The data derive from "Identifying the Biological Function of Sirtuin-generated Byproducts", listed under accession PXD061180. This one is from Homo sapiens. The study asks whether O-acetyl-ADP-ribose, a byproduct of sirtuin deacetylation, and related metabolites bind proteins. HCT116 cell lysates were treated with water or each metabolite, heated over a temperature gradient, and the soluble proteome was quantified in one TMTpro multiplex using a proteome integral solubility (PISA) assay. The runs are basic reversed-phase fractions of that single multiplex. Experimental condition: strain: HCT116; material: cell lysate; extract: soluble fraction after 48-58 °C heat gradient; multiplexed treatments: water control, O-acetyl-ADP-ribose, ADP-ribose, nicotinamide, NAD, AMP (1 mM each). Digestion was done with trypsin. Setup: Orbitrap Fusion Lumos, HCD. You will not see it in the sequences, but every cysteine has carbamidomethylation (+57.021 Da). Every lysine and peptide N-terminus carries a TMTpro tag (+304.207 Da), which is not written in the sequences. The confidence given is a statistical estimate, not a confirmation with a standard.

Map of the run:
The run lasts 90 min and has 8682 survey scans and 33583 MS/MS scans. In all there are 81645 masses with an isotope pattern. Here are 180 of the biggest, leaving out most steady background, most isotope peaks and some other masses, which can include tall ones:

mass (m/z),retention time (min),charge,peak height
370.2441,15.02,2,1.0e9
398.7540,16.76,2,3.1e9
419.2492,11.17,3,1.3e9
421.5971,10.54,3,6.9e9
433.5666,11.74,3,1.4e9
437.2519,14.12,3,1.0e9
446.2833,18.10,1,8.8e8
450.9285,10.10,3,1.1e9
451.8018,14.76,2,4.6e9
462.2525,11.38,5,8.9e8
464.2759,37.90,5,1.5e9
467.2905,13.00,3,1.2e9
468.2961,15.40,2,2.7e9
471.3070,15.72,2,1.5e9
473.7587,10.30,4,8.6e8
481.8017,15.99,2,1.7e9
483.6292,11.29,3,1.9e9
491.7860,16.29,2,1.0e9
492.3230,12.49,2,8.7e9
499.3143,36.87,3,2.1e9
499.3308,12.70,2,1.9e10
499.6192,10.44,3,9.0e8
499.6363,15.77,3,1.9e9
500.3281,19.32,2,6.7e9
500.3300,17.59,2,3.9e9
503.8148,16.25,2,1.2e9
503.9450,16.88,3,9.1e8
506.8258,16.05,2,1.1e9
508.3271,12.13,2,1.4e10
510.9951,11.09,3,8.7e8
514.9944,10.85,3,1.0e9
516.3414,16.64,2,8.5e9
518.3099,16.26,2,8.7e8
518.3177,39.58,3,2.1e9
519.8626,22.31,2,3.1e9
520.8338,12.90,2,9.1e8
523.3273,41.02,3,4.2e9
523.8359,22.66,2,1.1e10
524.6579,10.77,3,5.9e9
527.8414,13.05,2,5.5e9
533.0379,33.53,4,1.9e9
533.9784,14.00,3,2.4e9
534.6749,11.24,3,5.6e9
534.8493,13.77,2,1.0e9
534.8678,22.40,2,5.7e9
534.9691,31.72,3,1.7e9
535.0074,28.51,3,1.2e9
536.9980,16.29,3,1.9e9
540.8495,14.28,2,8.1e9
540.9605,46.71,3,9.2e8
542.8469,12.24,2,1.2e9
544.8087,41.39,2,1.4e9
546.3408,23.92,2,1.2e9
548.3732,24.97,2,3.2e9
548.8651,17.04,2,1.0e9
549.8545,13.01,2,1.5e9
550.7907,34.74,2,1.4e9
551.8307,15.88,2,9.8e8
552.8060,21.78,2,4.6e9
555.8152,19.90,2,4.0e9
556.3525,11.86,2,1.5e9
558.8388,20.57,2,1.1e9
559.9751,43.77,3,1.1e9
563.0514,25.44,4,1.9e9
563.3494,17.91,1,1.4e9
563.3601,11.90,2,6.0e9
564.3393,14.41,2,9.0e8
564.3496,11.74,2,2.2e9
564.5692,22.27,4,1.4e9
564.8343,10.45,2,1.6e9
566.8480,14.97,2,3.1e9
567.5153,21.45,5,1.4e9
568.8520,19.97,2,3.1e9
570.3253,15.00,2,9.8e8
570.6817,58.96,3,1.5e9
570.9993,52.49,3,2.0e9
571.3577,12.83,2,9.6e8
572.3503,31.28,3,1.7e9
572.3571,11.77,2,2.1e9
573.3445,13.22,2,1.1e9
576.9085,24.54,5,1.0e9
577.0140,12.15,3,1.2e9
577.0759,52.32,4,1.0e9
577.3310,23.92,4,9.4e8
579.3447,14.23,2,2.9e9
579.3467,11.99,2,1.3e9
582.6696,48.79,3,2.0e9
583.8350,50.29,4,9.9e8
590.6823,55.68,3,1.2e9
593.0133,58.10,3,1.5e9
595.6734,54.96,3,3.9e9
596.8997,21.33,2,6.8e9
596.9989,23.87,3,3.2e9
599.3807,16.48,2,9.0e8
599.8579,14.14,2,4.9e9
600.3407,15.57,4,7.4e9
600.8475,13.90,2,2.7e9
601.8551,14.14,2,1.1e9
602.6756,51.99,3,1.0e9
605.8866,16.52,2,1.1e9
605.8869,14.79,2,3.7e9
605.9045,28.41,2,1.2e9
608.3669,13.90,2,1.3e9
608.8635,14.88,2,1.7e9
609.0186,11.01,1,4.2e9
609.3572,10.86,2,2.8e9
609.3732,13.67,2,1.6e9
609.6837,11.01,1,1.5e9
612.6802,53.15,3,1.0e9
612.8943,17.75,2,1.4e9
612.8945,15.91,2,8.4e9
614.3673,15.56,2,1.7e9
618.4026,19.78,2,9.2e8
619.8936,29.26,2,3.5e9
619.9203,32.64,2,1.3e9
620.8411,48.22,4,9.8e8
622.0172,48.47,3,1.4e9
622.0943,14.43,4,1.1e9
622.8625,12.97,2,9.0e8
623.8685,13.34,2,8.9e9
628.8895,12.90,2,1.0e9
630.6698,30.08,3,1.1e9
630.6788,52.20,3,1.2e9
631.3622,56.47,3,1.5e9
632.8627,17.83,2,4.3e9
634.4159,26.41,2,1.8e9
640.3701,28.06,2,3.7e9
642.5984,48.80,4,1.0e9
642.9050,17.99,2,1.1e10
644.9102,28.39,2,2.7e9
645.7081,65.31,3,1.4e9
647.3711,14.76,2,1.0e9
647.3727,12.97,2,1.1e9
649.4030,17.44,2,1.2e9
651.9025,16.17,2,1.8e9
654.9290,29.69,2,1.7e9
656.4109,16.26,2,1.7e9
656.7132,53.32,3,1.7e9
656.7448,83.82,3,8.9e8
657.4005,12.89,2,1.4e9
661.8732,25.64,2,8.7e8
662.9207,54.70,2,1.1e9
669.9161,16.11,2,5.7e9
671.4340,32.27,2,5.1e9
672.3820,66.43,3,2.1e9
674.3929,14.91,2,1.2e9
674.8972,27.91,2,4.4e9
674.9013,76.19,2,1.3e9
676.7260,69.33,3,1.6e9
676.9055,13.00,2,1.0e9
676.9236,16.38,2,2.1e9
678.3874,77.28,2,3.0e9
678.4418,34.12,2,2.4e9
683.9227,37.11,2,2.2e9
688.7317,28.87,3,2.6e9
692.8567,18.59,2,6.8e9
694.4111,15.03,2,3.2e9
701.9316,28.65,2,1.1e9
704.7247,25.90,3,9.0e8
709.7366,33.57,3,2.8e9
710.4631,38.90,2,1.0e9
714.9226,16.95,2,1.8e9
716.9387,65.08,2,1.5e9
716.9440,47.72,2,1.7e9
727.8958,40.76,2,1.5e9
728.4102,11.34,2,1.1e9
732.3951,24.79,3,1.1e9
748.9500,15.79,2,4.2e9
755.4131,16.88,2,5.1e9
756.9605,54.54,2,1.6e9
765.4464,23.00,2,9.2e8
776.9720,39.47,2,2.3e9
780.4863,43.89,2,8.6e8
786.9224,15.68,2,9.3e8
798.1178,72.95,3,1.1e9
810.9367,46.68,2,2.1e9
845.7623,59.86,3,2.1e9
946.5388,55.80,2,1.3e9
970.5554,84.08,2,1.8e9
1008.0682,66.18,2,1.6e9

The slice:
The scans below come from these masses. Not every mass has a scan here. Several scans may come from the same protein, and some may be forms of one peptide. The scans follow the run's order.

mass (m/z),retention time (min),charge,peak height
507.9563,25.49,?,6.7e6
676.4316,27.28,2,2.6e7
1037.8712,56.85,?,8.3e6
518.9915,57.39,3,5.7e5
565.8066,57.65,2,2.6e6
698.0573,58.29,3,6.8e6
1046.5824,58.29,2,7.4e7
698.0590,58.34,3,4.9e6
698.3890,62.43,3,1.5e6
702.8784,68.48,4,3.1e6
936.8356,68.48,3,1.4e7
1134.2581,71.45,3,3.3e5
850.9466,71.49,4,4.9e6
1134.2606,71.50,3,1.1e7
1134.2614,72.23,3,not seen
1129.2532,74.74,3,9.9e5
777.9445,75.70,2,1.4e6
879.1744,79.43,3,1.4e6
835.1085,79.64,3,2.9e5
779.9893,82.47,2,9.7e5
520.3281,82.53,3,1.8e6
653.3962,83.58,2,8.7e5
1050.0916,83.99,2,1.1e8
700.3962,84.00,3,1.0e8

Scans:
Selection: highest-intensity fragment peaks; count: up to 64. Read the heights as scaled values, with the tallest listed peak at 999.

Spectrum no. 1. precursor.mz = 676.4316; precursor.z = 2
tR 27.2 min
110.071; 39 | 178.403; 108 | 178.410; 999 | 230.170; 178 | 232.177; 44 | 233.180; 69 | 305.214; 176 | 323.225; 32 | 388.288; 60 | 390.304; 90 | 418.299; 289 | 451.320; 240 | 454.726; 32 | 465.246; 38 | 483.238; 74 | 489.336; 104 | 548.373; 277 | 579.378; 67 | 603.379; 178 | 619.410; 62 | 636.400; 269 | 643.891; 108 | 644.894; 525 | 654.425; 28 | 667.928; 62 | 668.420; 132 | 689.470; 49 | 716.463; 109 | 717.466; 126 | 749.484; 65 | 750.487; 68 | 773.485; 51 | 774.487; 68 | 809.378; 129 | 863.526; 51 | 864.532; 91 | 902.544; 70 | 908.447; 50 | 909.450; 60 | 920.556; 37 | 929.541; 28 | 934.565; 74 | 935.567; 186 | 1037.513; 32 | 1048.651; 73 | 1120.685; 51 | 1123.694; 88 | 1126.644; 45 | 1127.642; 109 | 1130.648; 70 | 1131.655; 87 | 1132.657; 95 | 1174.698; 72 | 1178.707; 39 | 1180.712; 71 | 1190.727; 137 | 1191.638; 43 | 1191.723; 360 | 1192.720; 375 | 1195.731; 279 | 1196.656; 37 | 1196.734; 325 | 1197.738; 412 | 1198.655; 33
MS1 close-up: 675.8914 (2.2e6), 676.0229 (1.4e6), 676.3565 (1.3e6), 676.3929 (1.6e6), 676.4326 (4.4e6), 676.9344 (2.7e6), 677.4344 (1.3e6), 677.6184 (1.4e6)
Interpreted peaks:
b1 418.299
y3 636.400
y1 451.320
b3 603.379
cleaved tag 305.214
b4 716.463
b2 489.336
a1 390.304
y6 934.565
y2 579.378
y4 749.484
b5 773.485
y5 863.526
First choice: LANIGQK
How sure: confident
Not ruled out: -

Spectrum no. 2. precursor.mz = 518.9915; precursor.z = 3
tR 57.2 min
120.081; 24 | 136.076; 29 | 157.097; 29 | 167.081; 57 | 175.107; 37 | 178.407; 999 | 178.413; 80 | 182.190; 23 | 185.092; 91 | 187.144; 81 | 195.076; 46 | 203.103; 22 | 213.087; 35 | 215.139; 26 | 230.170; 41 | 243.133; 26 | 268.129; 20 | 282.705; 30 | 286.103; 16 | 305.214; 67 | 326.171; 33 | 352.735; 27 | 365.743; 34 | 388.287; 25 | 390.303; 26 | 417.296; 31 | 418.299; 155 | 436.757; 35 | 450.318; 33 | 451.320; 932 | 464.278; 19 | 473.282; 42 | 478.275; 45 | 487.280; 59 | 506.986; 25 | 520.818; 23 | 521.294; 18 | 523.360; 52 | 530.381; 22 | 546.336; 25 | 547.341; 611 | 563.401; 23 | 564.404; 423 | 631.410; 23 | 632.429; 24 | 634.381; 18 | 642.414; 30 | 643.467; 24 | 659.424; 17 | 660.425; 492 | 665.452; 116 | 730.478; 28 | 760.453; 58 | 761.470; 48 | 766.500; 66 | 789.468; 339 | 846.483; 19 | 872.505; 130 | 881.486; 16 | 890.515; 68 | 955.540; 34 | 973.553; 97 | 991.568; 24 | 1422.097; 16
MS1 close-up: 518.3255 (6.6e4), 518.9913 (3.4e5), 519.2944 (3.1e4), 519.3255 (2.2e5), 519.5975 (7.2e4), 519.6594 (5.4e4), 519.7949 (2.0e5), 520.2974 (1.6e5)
Interpreted peaks:
y1 451.320
b2 547.341
b3 660.425
y2 564.404
b4 789.468
b1 418.299
b5-H2O 872.505
y3 665.452
b6-H2O 973.553
int(TT-H2O) 185.092
int(TL-CO) 187.144
b5 890.515
cleaved tag 305.214
y4 766.500
a4 761.470
int(TT-CO) 175.107
b3-H2O 642.414
y2^2+ 282.705
int(TL) 215.139
a1 390.303
int(EL) 243.133
a3 632.429
b6 991.568
int(TT) 203.103
First choice: LELETTLK
How sure: confident
Not ruled out: -

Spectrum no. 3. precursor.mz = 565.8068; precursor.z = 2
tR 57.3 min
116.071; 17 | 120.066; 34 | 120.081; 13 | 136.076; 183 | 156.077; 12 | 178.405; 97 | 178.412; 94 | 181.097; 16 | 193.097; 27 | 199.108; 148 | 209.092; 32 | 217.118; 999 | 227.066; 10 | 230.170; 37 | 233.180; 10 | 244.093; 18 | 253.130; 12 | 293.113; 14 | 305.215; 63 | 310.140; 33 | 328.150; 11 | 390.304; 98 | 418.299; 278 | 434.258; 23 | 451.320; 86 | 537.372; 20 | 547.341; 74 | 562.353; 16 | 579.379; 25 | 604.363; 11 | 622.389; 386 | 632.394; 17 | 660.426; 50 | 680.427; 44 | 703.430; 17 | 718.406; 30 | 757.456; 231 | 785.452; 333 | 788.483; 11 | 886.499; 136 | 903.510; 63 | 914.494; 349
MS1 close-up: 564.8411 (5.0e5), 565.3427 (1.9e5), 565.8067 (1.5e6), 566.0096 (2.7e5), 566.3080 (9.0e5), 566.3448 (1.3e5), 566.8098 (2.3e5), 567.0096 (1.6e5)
Interpreted peaks:
y2 217.118
b3 622.389
b5 914.494
b4 785.452
b1 418.299
a4 757.456
imm. Y 136.076
y2-H2O 199.108
a5 886.499
a1 390.304
cleaved tag 305.215
y1 120.066
a2 537.372
int(YE) 293.113
imm. F 120.081
y3-H2O 328.150
First choice: LFGYEPT
How sure: fairly confident
Not ruled out: -

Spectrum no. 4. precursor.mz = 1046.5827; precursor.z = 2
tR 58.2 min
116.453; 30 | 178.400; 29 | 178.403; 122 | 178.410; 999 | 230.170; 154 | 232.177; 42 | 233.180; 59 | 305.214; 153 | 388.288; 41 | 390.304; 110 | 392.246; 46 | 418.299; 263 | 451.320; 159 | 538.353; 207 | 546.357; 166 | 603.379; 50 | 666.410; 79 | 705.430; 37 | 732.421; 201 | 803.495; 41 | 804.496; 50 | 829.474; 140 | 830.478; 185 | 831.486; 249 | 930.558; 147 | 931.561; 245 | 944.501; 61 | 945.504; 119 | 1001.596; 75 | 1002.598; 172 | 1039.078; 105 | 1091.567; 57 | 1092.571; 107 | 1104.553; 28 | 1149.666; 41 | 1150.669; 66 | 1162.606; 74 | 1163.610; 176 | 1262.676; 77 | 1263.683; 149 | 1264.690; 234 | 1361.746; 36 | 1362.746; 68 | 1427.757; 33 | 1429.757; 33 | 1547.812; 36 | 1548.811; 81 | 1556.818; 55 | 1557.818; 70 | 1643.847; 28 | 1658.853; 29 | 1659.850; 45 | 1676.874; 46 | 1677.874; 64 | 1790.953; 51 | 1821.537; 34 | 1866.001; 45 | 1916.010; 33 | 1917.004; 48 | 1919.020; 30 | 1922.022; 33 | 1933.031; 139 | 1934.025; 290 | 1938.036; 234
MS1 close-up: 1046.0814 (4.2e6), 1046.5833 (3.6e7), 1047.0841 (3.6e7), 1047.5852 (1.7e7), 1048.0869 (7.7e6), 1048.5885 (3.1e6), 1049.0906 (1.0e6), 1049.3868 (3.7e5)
Interpreted peaks:
b1 418.299
b5 831.486
y2 538.353
b4 732.421
b2 546.357
y1 451.320
cleaved tag 305.214
b9 1263.683
b6 930.558
y4 829.474
a1 390.304
y3 666.410
b7 1001.596
y7 1162.606
y5 944.501
y6 1091.567
b3 603.379
a5 803.495
First choice: LQGEVVAFDYQSK
How sure: confident
Not ruled out: -

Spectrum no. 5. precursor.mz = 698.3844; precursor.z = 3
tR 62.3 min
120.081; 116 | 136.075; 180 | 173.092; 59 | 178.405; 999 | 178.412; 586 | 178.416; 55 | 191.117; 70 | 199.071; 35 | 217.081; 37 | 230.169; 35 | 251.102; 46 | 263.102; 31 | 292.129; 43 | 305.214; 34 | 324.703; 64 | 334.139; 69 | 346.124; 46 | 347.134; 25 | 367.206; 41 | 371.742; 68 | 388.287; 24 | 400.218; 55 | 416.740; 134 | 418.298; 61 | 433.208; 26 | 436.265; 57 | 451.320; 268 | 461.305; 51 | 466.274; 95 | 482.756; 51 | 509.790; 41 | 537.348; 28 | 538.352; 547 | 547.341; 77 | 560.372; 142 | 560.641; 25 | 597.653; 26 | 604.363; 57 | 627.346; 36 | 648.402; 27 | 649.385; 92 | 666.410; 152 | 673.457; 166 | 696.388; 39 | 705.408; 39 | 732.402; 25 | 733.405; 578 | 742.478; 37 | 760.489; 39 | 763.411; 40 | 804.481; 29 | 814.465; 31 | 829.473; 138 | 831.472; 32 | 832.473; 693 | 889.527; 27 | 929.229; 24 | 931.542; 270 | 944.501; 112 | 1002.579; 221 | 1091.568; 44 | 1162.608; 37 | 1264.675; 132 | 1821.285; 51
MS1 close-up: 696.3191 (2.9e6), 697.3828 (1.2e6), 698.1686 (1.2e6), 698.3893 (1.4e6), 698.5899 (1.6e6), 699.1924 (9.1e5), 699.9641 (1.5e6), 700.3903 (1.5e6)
Relative to scan 4, the neutral mass is about 0.98 Da heavier. Recurring here: that scan's b1, y1, y2, y3, y4, y5, y6 and y7. Shifted by that mass: that scan's b2 to 547.341, b3 to 604.363, b4 to 733.405, b5 to 832.473, b6 to 931.542.
Interpreted peaks:
b5 832.473
b4 733.405
y2 538.352
b6 931.542
y1 451.320
b7 1002.579
imm. Y 136.075
y3 666.410
y4 829.473
b9 1264.675
imm. F 120.081
y5 944.501
y3-NH3 649.385
b2 547.341
int(AFD) 334.139
y3-H2O^2+ 324.703
b1 418.298
b3 604.363
y6 1091.568
int(YQ) 292.129
a4 705.408
y7 1162.608
cleaved tag 305.214
b5-H2O 814.465
int(FD) 263.102
a5 804.481
y3-H2O 648.402
int(VAFD) 433.208
First choice: LQ[+0.9840]GEVVAFDYQSK
How sure: confident
Not ruled out: -

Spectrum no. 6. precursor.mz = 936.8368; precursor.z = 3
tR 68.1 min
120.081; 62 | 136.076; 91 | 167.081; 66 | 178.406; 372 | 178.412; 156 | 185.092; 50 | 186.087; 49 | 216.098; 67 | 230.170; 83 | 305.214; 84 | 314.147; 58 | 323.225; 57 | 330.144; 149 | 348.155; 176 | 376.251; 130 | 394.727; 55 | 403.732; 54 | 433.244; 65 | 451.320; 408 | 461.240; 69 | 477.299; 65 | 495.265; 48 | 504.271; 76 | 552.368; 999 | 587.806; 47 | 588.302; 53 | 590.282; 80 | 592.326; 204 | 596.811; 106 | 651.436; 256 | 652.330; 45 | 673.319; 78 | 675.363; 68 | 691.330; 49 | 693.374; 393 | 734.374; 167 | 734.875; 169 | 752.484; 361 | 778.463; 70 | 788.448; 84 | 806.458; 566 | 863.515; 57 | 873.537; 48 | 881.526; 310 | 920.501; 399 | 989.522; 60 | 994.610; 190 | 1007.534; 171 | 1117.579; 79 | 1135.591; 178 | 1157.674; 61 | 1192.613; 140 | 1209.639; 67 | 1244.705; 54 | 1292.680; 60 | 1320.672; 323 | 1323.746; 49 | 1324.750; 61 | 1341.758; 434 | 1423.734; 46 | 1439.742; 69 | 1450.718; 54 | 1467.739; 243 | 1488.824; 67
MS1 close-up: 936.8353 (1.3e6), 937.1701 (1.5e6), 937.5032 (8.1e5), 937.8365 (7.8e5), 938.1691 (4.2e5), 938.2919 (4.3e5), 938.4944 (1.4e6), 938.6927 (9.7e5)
Interpreted peaks:
y2 552.368
b5 806.458
y9 1341.758
y1 451.320
b6 920.501
b4 693.374
y4 752.484
b10 1320.672
y5 881.526
y3 651.436
b11 1467.739
b3 592.326
y6 994.610
b8 1135.591
int(PSY) 348.155
b7 1007.534
int(NSQ) 330.144
b9 1192.613
b1 376.251
imm. Y 136.076
cleaved tag 305.214
b5-H2O 788.448
int(PSYLE) 590.282
b8-H2O 1117.579
a5 778.463
int(PSYL) 461.240
a11 1439.742
b4-H2O 675.363
y10 1488.824
int(SQ) 216.098
int(PS-H2O) 167.081
b2 477.299
imm. F 120.081
y9-H2O isotope 1324.750
y7 1157.674
a10 1292.680
b7-H2O 989.522
int(QGQ) 314.147
y5-H2O 863.515
b11-NH3 1450.718
y8 1244.705
int(PS) 185.092
int(QG) 186.087
int(PSYLET) 691.330
y9-H2O 1323.746
First choice: ATDTINSQGQFPSYLETVTK
How sure: confident
Not ruled out: -

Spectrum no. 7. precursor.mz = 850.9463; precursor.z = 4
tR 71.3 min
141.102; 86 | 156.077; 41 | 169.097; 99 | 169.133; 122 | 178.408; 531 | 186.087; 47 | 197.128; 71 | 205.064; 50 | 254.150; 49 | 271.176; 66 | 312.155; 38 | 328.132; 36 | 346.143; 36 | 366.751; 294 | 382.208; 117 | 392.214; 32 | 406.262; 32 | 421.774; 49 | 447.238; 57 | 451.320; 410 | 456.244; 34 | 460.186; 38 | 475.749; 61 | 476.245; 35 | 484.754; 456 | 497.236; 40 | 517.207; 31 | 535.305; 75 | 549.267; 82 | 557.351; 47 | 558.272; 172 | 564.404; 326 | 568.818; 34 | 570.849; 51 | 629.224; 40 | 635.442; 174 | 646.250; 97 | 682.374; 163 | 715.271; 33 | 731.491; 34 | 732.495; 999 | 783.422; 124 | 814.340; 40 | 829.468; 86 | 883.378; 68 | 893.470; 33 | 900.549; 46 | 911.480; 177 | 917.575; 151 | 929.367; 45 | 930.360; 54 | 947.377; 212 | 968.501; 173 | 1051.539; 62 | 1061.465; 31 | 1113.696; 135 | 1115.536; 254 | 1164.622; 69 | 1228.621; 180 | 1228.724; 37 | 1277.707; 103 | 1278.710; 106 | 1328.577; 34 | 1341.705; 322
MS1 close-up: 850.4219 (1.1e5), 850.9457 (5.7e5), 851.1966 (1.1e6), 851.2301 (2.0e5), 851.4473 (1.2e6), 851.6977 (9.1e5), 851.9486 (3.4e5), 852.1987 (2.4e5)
Interpreted peaks:
y4 732.495
y1 451.320
y2 564.404
b9 1341.705
y4^2+ 366.751
b7 1115.536
b8 1228.621
b5 911.480
y3 635.442
b6 968.501
b3 682.374
y6 917.575
y8 1113.696
b4 783.422
int(PV-CO) 169.133
int(PVGQ) 382.208
b9-CH4SO isotope 1278.710
b9-CH4SO 1277.707
int(PA) 169.097
int(PTM[+15.9949]NGE) 646.250
int(PA-CO) 141.102
b2 535.305
int(PV) 197.128
b8-CH4SO 1164.622
b7-CH4SO 1051.539
int(GM[+15.9949]) 205.064
int(PVG) 254.150
y8^2+ 557.351
int(QG) 186.087
y6-NH3 900.549
int(VDP) 312.155
int(PTM[+15.9949]N) 460.186
y9 1228.724
int(PTM[+15.9949]-H2O) 328.132
int(PTM[+15.9949]) 346.143
b5-H2O 893.470
b1 406.262
int(PTM[+15.9949]NG) 517.207
First choice: TEFTQGM[+15.9949]ILPTM[+15.9949]NGESVDPVGQPALK
How sure: confident
Not ruled out: -

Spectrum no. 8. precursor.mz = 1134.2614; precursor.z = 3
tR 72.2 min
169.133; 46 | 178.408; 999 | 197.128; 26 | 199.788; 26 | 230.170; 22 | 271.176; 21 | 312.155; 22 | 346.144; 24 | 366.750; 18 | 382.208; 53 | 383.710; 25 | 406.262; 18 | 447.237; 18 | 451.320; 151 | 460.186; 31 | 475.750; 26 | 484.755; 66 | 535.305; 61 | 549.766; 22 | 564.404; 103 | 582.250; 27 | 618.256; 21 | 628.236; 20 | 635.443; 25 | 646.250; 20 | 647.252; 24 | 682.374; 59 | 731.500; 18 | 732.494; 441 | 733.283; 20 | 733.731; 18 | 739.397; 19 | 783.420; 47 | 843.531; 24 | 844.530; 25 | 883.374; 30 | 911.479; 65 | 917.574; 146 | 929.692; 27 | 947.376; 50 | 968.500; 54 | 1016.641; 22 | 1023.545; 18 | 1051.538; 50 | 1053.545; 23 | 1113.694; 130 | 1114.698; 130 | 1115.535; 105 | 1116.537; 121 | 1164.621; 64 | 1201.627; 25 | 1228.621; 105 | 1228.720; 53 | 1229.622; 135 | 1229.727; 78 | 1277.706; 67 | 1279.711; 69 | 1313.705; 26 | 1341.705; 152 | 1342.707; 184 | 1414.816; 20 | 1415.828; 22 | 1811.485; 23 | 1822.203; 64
Same neutral mass as scan 7, at another charge. Recurring here: scan 7's y1, y2, y3, y4, y4^2+, y6, y8 and y9.
Interpreted peaks:
y4 732.494
b9 isotope 1342.707
b9 1341.705
y1 451.320
y6 917.574
b8 isotope 1229.622
y8 isotope 1114.698
y8 1113.694
b7 isotope 1116.537
b7 1115.535
b8 1228.621
y2 564.404
y9 isotope 1229.727
b9-CH4SO 1277.706
b5 911.479
b8-CH4SO 1164.621
b2 535.305
b3 682.374
b6 968.500
y9 1228.720
int(PVGQ) 382.208
b7-CH4SO 1051.538
b4 783.420
int(PTM[+15.9949]N) 460.186
a9 1313.705
y3 635.443
y5-NH3 isotope 844.530
int(PTM[+15.9949]) 346.144
y5-NH3 843.531
y11 isotope 1415.828
int(VDP) 312.155
y7 1016.641
y11 1414.816
int(PTM[+15.9949]NGE) 646.250
y4^2+ 366.750
b1 406.262
First choice: TEFTQGM[+15.9949]ILPTM[+15.9949]NGESVDPVGQPALK
How sure: confident
Not ruled out: -

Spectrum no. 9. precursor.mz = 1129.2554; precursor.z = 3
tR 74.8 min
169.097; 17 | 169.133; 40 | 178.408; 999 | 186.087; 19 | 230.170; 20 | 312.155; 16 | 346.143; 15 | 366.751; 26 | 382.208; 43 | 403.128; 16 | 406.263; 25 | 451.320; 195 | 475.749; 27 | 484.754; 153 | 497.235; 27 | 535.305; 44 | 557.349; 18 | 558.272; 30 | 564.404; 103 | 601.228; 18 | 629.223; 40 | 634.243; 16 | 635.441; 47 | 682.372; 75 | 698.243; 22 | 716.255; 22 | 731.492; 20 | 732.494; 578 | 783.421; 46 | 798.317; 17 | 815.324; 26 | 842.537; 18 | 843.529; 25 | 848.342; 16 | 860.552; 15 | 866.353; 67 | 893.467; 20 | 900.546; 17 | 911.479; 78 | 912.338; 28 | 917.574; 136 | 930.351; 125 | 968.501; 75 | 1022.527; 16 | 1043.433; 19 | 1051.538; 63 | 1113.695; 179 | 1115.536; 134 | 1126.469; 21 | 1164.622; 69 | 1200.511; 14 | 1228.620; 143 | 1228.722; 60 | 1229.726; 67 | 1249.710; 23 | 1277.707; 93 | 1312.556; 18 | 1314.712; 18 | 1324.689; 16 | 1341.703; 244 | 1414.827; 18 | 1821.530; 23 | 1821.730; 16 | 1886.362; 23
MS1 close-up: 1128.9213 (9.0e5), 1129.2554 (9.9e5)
Against scan 7, the neutral mass is about 15.01 Da lighter. The peaks in common include that scan's y2, y3, y4, y4^2+, y6, y8, y8^2+ and y9.
Interpreted peaks:
y4 732.494
b9 1341.703
y1 451.320
y8 1113.695
b8 1228.620
y6 917.574
b7 1115.536
y2 564.404
b9-CH4SO 1277.707
b5 911.479
b6 968.501
b3 682.372
b8-CH4SO 1164.622
y9 isotope 1229.726
b7-CH4SO 1051.538
y9 1228.722
y3 635.441
b4 783.421
b2 535.305
int(PVGQ) 382.208
y4^2+ 366.751
y5-NH3 843.529
b1 406.263
b5-H2O 893.467
int(QG) 186.087
y8^2+ 557.349
y11 1414.827
int(PA) 169.097
y6-NH3 900.546
int(VDP) 312.155
b9-NH3 1324.689
y5 860.552
First choice: TEFTQGM[+15.9949]ILPTMN[+0.9840]GESVDPVGQPALK
How sure: fairly confident
Not ruled out: -

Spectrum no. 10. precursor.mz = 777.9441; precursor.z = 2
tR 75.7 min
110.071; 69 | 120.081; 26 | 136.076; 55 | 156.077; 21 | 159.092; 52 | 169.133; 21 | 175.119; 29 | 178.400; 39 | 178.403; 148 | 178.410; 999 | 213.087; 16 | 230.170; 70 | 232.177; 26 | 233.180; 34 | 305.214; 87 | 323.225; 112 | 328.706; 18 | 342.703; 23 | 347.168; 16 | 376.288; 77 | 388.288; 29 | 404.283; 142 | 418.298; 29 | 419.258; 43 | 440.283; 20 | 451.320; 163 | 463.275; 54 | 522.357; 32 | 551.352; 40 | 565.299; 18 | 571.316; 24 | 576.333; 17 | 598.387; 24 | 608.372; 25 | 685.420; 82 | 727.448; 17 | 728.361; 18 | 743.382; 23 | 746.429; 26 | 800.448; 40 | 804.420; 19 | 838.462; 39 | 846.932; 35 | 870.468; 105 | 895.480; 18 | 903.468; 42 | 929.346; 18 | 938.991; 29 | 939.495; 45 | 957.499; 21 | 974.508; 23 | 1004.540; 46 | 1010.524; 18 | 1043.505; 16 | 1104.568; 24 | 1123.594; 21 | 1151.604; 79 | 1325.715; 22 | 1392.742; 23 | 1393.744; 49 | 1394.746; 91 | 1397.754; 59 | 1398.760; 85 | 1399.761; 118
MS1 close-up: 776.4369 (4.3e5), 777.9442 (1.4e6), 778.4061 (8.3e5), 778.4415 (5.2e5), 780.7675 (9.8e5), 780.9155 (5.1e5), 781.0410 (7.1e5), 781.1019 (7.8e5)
Interpreted peaks:
y1 451.320
b1 404.283
b5 870.468
cleaved tag 305.214
y3 685.420
y7 1151.604
a1 376.288
y6 1004.540
b6-H2O 939.495
y4 800.448
b2 551.352
imm. F 120.081
b3 608.372
b7 1104.568
y2 598.387
b6 957.499
First choice: VFGFDSFK
How sure: confident
Not ruled out: -

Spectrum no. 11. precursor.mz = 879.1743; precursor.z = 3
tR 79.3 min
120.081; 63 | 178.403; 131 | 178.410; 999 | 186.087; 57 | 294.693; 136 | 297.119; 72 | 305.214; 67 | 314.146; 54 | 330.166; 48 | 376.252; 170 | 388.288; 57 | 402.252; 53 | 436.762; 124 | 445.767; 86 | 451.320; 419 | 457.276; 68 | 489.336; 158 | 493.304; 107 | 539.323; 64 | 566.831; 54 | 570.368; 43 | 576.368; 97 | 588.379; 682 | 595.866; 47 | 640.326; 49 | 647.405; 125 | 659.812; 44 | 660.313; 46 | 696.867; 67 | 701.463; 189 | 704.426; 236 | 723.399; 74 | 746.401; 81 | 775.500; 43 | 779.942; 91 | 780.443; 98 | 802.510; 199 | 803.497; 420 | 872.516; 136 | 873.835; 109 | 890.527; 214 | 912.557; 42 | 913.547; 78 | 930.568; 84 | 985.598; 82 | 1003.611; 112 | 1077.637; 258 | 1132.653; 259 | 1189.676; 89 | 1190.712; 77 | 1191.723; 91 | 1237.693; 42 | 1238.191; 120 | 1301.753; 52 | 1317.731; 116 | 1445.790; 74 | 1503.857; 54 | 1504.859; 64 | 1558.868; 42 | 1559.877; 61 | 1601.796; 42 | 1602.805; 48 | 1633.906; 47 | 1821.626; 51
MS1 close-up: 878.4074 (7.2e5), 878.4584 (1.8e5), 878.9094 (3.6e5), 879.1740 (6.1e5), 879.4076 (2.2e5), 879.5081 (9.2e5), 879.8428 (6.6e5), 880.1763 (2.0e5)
Interpreted peaks:
y2 588.379
b6 803.497
y1 451.320
b9 1132.653
y6 1077.637
b5 704.426
b7 890.527
y4 802.510
y3 701.463
b1 376.252
b2 489.336
y2^2+ 294.693
b7-H2O 872.516
b4 647.405
b11 1317.731
b8 1003.611
b3 576.368
y7 isotope 1191.723
b10 1189.676
y5 930.568
b8-H2O 985.598
y5-NH3 913.547
y7 1190.712
b12 1445.790
y5-NH3^2+ 457.276
cleaved tag 305.214
y10 isotope 1504.859
y6^2+ 539.323
imm. F 120.081
b13 isotope 1559.877
int(GQ) 186.087
y10 1503.857
int(GQQ) 314.146
y8-NH3 1301.753
int(SLE) 330.166
y7^2+ 595.866
y2-H2O 570.368
a6 775.500
y5-H2O 912.557
b13 1558.868
First choice: AISAGVSLEGQQLFQTIHK
How sure: confident
Not ruled out: -

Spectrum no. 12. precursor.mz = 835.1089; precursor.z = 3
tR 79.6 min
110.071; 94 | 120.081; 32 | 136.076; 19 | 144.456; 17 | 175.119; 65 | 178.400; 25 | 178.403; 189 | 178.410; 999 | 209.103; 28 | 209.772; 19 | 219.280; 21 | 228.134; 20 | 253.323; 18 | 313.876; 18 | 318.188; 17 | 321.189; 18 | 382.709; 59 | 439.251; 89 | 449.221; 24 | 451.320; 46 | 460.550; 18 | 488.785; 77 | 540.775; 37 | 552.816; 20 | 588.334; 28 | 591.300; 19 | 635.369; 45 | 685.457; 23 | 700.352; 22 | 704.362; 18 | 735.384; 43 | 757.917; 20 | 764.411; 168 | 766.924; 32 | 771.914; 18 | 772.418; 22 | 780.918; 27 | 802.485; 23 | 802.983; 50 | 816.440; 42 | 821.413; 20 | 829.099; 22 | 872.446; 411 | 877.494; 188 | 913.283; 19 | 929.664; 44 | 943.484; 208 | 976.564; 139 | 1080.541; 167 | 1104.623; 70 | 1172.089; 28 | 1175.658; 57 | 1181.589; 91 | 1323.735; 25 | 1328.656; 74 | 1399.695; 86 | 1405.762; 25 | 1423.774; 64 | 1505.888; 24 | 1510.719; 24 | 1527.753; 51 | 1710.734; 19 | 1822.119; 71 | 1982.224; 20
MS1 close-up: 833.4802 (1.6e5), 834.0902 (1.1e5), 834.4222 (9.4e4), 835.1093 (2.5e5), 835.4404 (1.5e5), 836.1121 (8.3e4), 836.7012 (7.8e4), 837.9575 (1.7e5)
Interpreted peaks:
y8 872.446
y9 943.484
b5 877.494
b4 764.411
y10 1080.541
b6 976.564
imm. H 110.071
y11 1181.589
y13 1399.695
y12 1328.656
b7 1104.623
y1 175.119
b10 1423.774
b8 1175.658
y14 1527.753
b3 635.369
b12^2+ 816.440
y10^2+ 540.775
imm. F 120.081
int(HA) 209.103
b11^2+ 780.918
b10-H2O 1405.762
y14-NH3 1510.719
y13^2+ 700.352
prec-H2O^3+ 829.099
b11-H2O^2+ isotope 772.418
int(VQ) 228.134
y11^2+ 591.300
y6 704.362
b11-H2O^2+ 771.914
First choice: TTQELVQAFTHAPATLEADR
How sure: confident
Not ruled out: -

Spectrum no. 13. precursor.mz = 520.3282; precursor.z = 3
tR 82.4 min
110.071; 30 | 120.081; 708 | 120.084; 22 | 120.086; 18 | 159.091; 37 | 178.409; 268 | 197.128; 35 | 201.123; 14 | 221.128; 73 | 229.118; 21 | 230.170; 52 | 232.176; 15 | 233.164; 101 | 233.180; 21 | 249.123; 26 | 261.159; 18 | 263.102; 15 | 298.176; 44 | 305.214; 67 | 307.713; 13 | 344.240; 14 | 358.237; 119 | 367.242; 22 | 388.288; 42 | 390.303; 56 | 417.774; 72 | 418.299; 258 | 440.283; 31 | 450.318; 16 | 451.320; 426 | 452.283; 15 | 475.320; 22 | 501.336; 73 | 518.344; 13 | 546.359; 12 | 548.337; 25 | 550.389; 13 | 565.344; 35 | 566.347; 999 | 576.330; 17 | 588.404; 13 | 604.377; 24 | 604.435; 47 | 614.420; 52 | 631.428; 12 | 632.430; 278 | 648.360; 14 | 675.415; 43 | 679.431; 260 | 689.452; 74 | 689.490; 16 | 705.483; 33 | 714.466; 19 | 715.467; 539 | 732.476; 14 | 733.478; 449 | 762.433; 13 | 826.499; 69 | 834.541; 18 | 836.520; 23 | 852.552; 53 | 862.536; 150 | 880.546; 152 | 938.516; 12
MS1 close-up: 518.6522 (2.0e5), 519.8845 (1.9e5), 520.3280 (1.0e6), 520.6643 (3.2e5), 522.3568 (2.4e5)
Interpreted peaks:
y2 566.347
imm. F 120.081
b4-H2O 715.467
b4 733.478
y1 451.320
b3 632.430
y3 679.431
b1 418.299
b5 880.546
b5-H2O 862.536
int(FI-CO) 233.164
b2-H2O 501.336
int(TF-CO) 221.128
y4 826.499
cleaved tag 305.214
a1 390.303
a5 852.552
b3-H2O 614.420
a3 604.435
a4 705.483
int(TF) 249.123
y2-H2O 548.337
int(ID) 229.118
int(FI) 261.159
int(ID-CO) 201.123
First choice: ITLTFIDK
How sure: confident
Not ruled out: -

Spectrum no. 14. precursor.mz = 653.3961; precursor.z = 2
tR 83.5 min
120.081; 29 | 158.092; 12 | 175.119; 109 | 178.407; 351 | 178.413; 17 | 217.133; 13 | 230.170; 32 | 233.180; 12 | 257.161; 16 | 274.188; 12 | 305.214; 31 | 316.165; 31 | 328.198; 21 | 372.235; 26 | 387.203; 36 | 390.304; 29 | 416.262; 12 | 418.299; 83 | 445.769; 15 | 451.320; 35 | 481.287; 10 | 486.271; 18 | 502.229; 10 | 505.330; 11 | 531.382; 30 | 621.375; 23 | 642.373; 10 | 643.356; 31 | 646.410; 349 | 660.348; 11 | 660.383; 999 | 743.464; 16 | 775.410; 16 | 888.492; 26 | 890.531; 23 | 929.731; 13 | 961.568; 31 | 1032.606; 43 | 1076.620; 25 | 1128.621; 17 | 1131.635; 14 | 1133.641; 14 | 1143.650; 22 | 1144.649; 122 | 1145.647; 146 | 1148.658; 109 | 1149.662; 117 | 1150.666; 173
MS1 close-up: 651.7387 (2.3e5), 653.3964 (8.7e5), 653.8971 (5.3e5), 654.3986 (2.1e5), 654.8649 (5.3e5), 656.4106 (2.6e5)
Interpreted peaks:
y6 660.383
b3 646.410
y1 175.119
b1 418.299
b7 1032.606
int(PFAA) 387.203
cleaved tag 305.214
int(PFA) 316.165
y6-NH3 643.356
b6 961.568
b2 531.382
imm. F 120.081
a1 390.304
y8 888.492
b5 890.531
y3-NH3 328.198
int(PFAAV) 486.271
b4 743.464
y7 775.410
y2-NH3 257.161
y4 416.262
y1-NH3 158.092
y2 274.188
First choice: LLDPFAAVR
How sure: confident
Not ruled out: -

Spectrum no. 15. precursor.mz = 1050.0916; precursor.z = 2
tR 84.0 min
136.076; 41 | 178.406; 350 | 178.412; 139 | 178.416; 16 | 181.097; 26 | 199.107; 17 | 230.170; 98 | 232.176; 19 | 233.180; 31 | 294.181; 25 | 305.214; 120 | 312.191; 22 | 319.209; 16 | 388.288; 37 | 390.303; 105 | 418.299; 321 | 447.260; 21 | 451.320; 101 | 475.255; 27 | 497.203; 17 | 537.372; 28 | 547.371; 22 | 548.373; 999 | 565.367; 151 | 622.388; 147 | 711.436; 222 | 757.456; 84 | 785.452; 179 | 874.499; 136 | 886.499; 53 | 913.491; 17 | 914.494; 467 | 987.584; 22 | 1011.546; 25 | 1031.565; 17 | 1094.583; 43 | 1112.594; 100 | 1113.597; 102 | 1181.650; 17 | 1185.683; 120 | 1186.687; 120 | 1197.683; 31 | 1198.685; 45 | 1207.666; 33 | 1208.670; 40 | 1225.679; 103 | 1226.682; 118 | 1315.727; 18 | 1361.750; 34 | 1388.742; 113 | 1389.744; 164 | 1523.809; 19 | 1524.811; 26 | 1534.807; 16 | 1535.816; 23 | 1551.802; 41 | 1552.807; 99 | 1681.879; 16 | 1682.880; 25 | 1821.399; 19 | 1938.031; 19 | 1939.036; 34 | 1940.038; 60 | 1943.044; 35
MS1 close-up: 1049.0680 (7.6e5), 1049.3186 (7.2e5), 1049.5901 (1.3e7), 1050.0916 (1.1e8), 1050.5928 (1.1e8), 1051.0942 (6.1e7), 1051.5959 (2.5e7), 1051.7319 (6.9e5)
Against scan 3, this peptide measures about 968.57 Da heavier. The peaks in common include scan 3's b1, b3, b4 and b5. Shifted by that mass: scan 3's y2 to 1185.683 (y7 here).
Interpreted peaks:
y2 548.373
b5 914.494
b1 418.299
y3 711.436
b4 785.452
b9 isotope 1389.744
b2 565.367
b3 622.388
y4 874.499
y7 isotope 1186.687
y7 1185.683
cleaved tag 305.214
b8 isotope 1226.682
b9 1388.742
a1 390.303
b8 1225.679
b7 isotope 1113.597
y1 451.320
b7 1112.594
a4 757.456
a5 886.499
a8 isotope 1198.685
b7-H2O 1094.583
imm. Y 136.076
b10 1551.802
b8-H2O isotope 1208.670
b8-H2O 1207.666
a8 1197.683
a2 537.372
int(PTIY) 475.255
int(PT-H2O) 181.097
a10 isotope 1524.811
y11 isotope 1682.880
b6 1011.546
int(PTI-H2O) 294.181
y10 isotope 1535.816
y5 987.584
int(PTI) 312.191
a10 1523.809
int(PT) 199.107
int(FGYE) 497.203
y11 1681.879
y10 1534.807
First choice: LFGYEPTIYYPK
How sure: confident
Not ruled out: -

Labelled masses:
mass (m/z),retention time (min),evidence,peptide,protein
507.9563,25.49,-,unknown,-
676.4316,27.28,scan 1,LANIGQK,AKAP9 (or a close relative)
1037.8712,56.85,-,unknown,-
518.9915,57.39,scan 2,LELETTLK,AKAP9
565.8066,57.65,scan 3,LFGYEPT,NAXE
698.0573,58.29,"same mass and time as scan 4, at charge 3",LQGEVVAFDYQSK,LSM12
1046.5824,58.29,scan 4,LQGEVVAFDYQSK,LSM12
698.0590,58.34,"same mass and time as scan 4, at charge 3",LQGEVVAFDYQSK,LSM12
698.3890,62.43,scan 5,LQ[+0.9840]GEVVAFDYQSK,LSM12
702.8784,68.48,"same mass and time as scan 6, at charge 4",ATDTINSQGQFPSYLETVTK,DNAAF5
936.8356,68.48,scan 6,ATDTINSQGQFPSYLETVTK,DNAAF5
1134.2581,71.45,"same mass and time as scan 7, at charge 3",TEFTQGM[+15.9949]ILPTM[+15.9949]NGESVDPVGQPALK,AHSA1
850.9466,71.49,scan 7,TEFTQGM[+15.9949]ILPTM[+15.9949]NGESVDPVGQPALK,AHSA1
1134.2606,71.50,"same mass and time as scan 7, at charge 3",TEFTQGM[+15.9949]ILPTM[+15.9949]NGESVDPVGQPALK,AHSA1
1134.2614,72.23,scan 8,TEFTQGM[+15.9949]ILPTM[+15.9949]NGESVDPVGQPALK,AHSA1
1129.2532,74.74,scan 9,TEFTQGM[+15.9949]ILPTMN[+0.9840]GESVDPVGQPALK,AHSA1
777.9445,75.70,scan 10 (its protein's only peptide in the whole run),VFGFDSFK,RECQL5 (rests on one peptide)
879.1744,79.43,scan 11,AISAGVSLEGQQLFQTIHK,LSM12
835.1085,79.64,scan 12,TTQELVQAFTHAPATLEADR,AHSA1
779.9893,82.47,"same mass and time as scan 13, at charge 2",ITLTFIDK,AHSA1
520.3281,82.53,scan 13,ITLTFIDK,AHSA1
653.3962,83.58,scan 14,LLDPFAAVR,DNAAF5
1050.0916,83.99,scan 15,LFGYEPTIYYPK,NAXE
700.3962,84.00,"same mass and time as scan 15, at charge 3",LFGYEPTIYYPK,NAXE

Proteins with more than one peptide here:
- Scans 1 and 2: 2 peptides of A-kinase anchor protein 9 (AKAP9, Q99996). These scans cover residues 2363-2369 and 3173-3180 of its 3907 residues. 1 of the peptides could also come from a close relative.
- Scans 3 and 15: 2 peptides of NAD(P)H-hydrate epimerase (NAXE, Q8NCW5). These scans cover residues 133-144 of its 288 residues.
- Scans 4, 5 and 11: 2 peptides of Protein LSM12 (LSM12, Q3MHD2). These scans cover residues 25-37 and 104-122 of its 195 residues.
- Scans 6 and 14: 2 peptides of Dynein axonemal assembly factor 5 (DNAAF5, Q86Y56). These scans cover residues 175-183 and 636-655 of its 855 residues.
- Scans 7, 8, 9, 12 and 13: 3 peptides of Activator of 90 kDa heat shock protein ATPase homolog 1 (AHSA1, O95433). These scans cover residues 157-182, 227-246 and 287-294 of its 338 residues.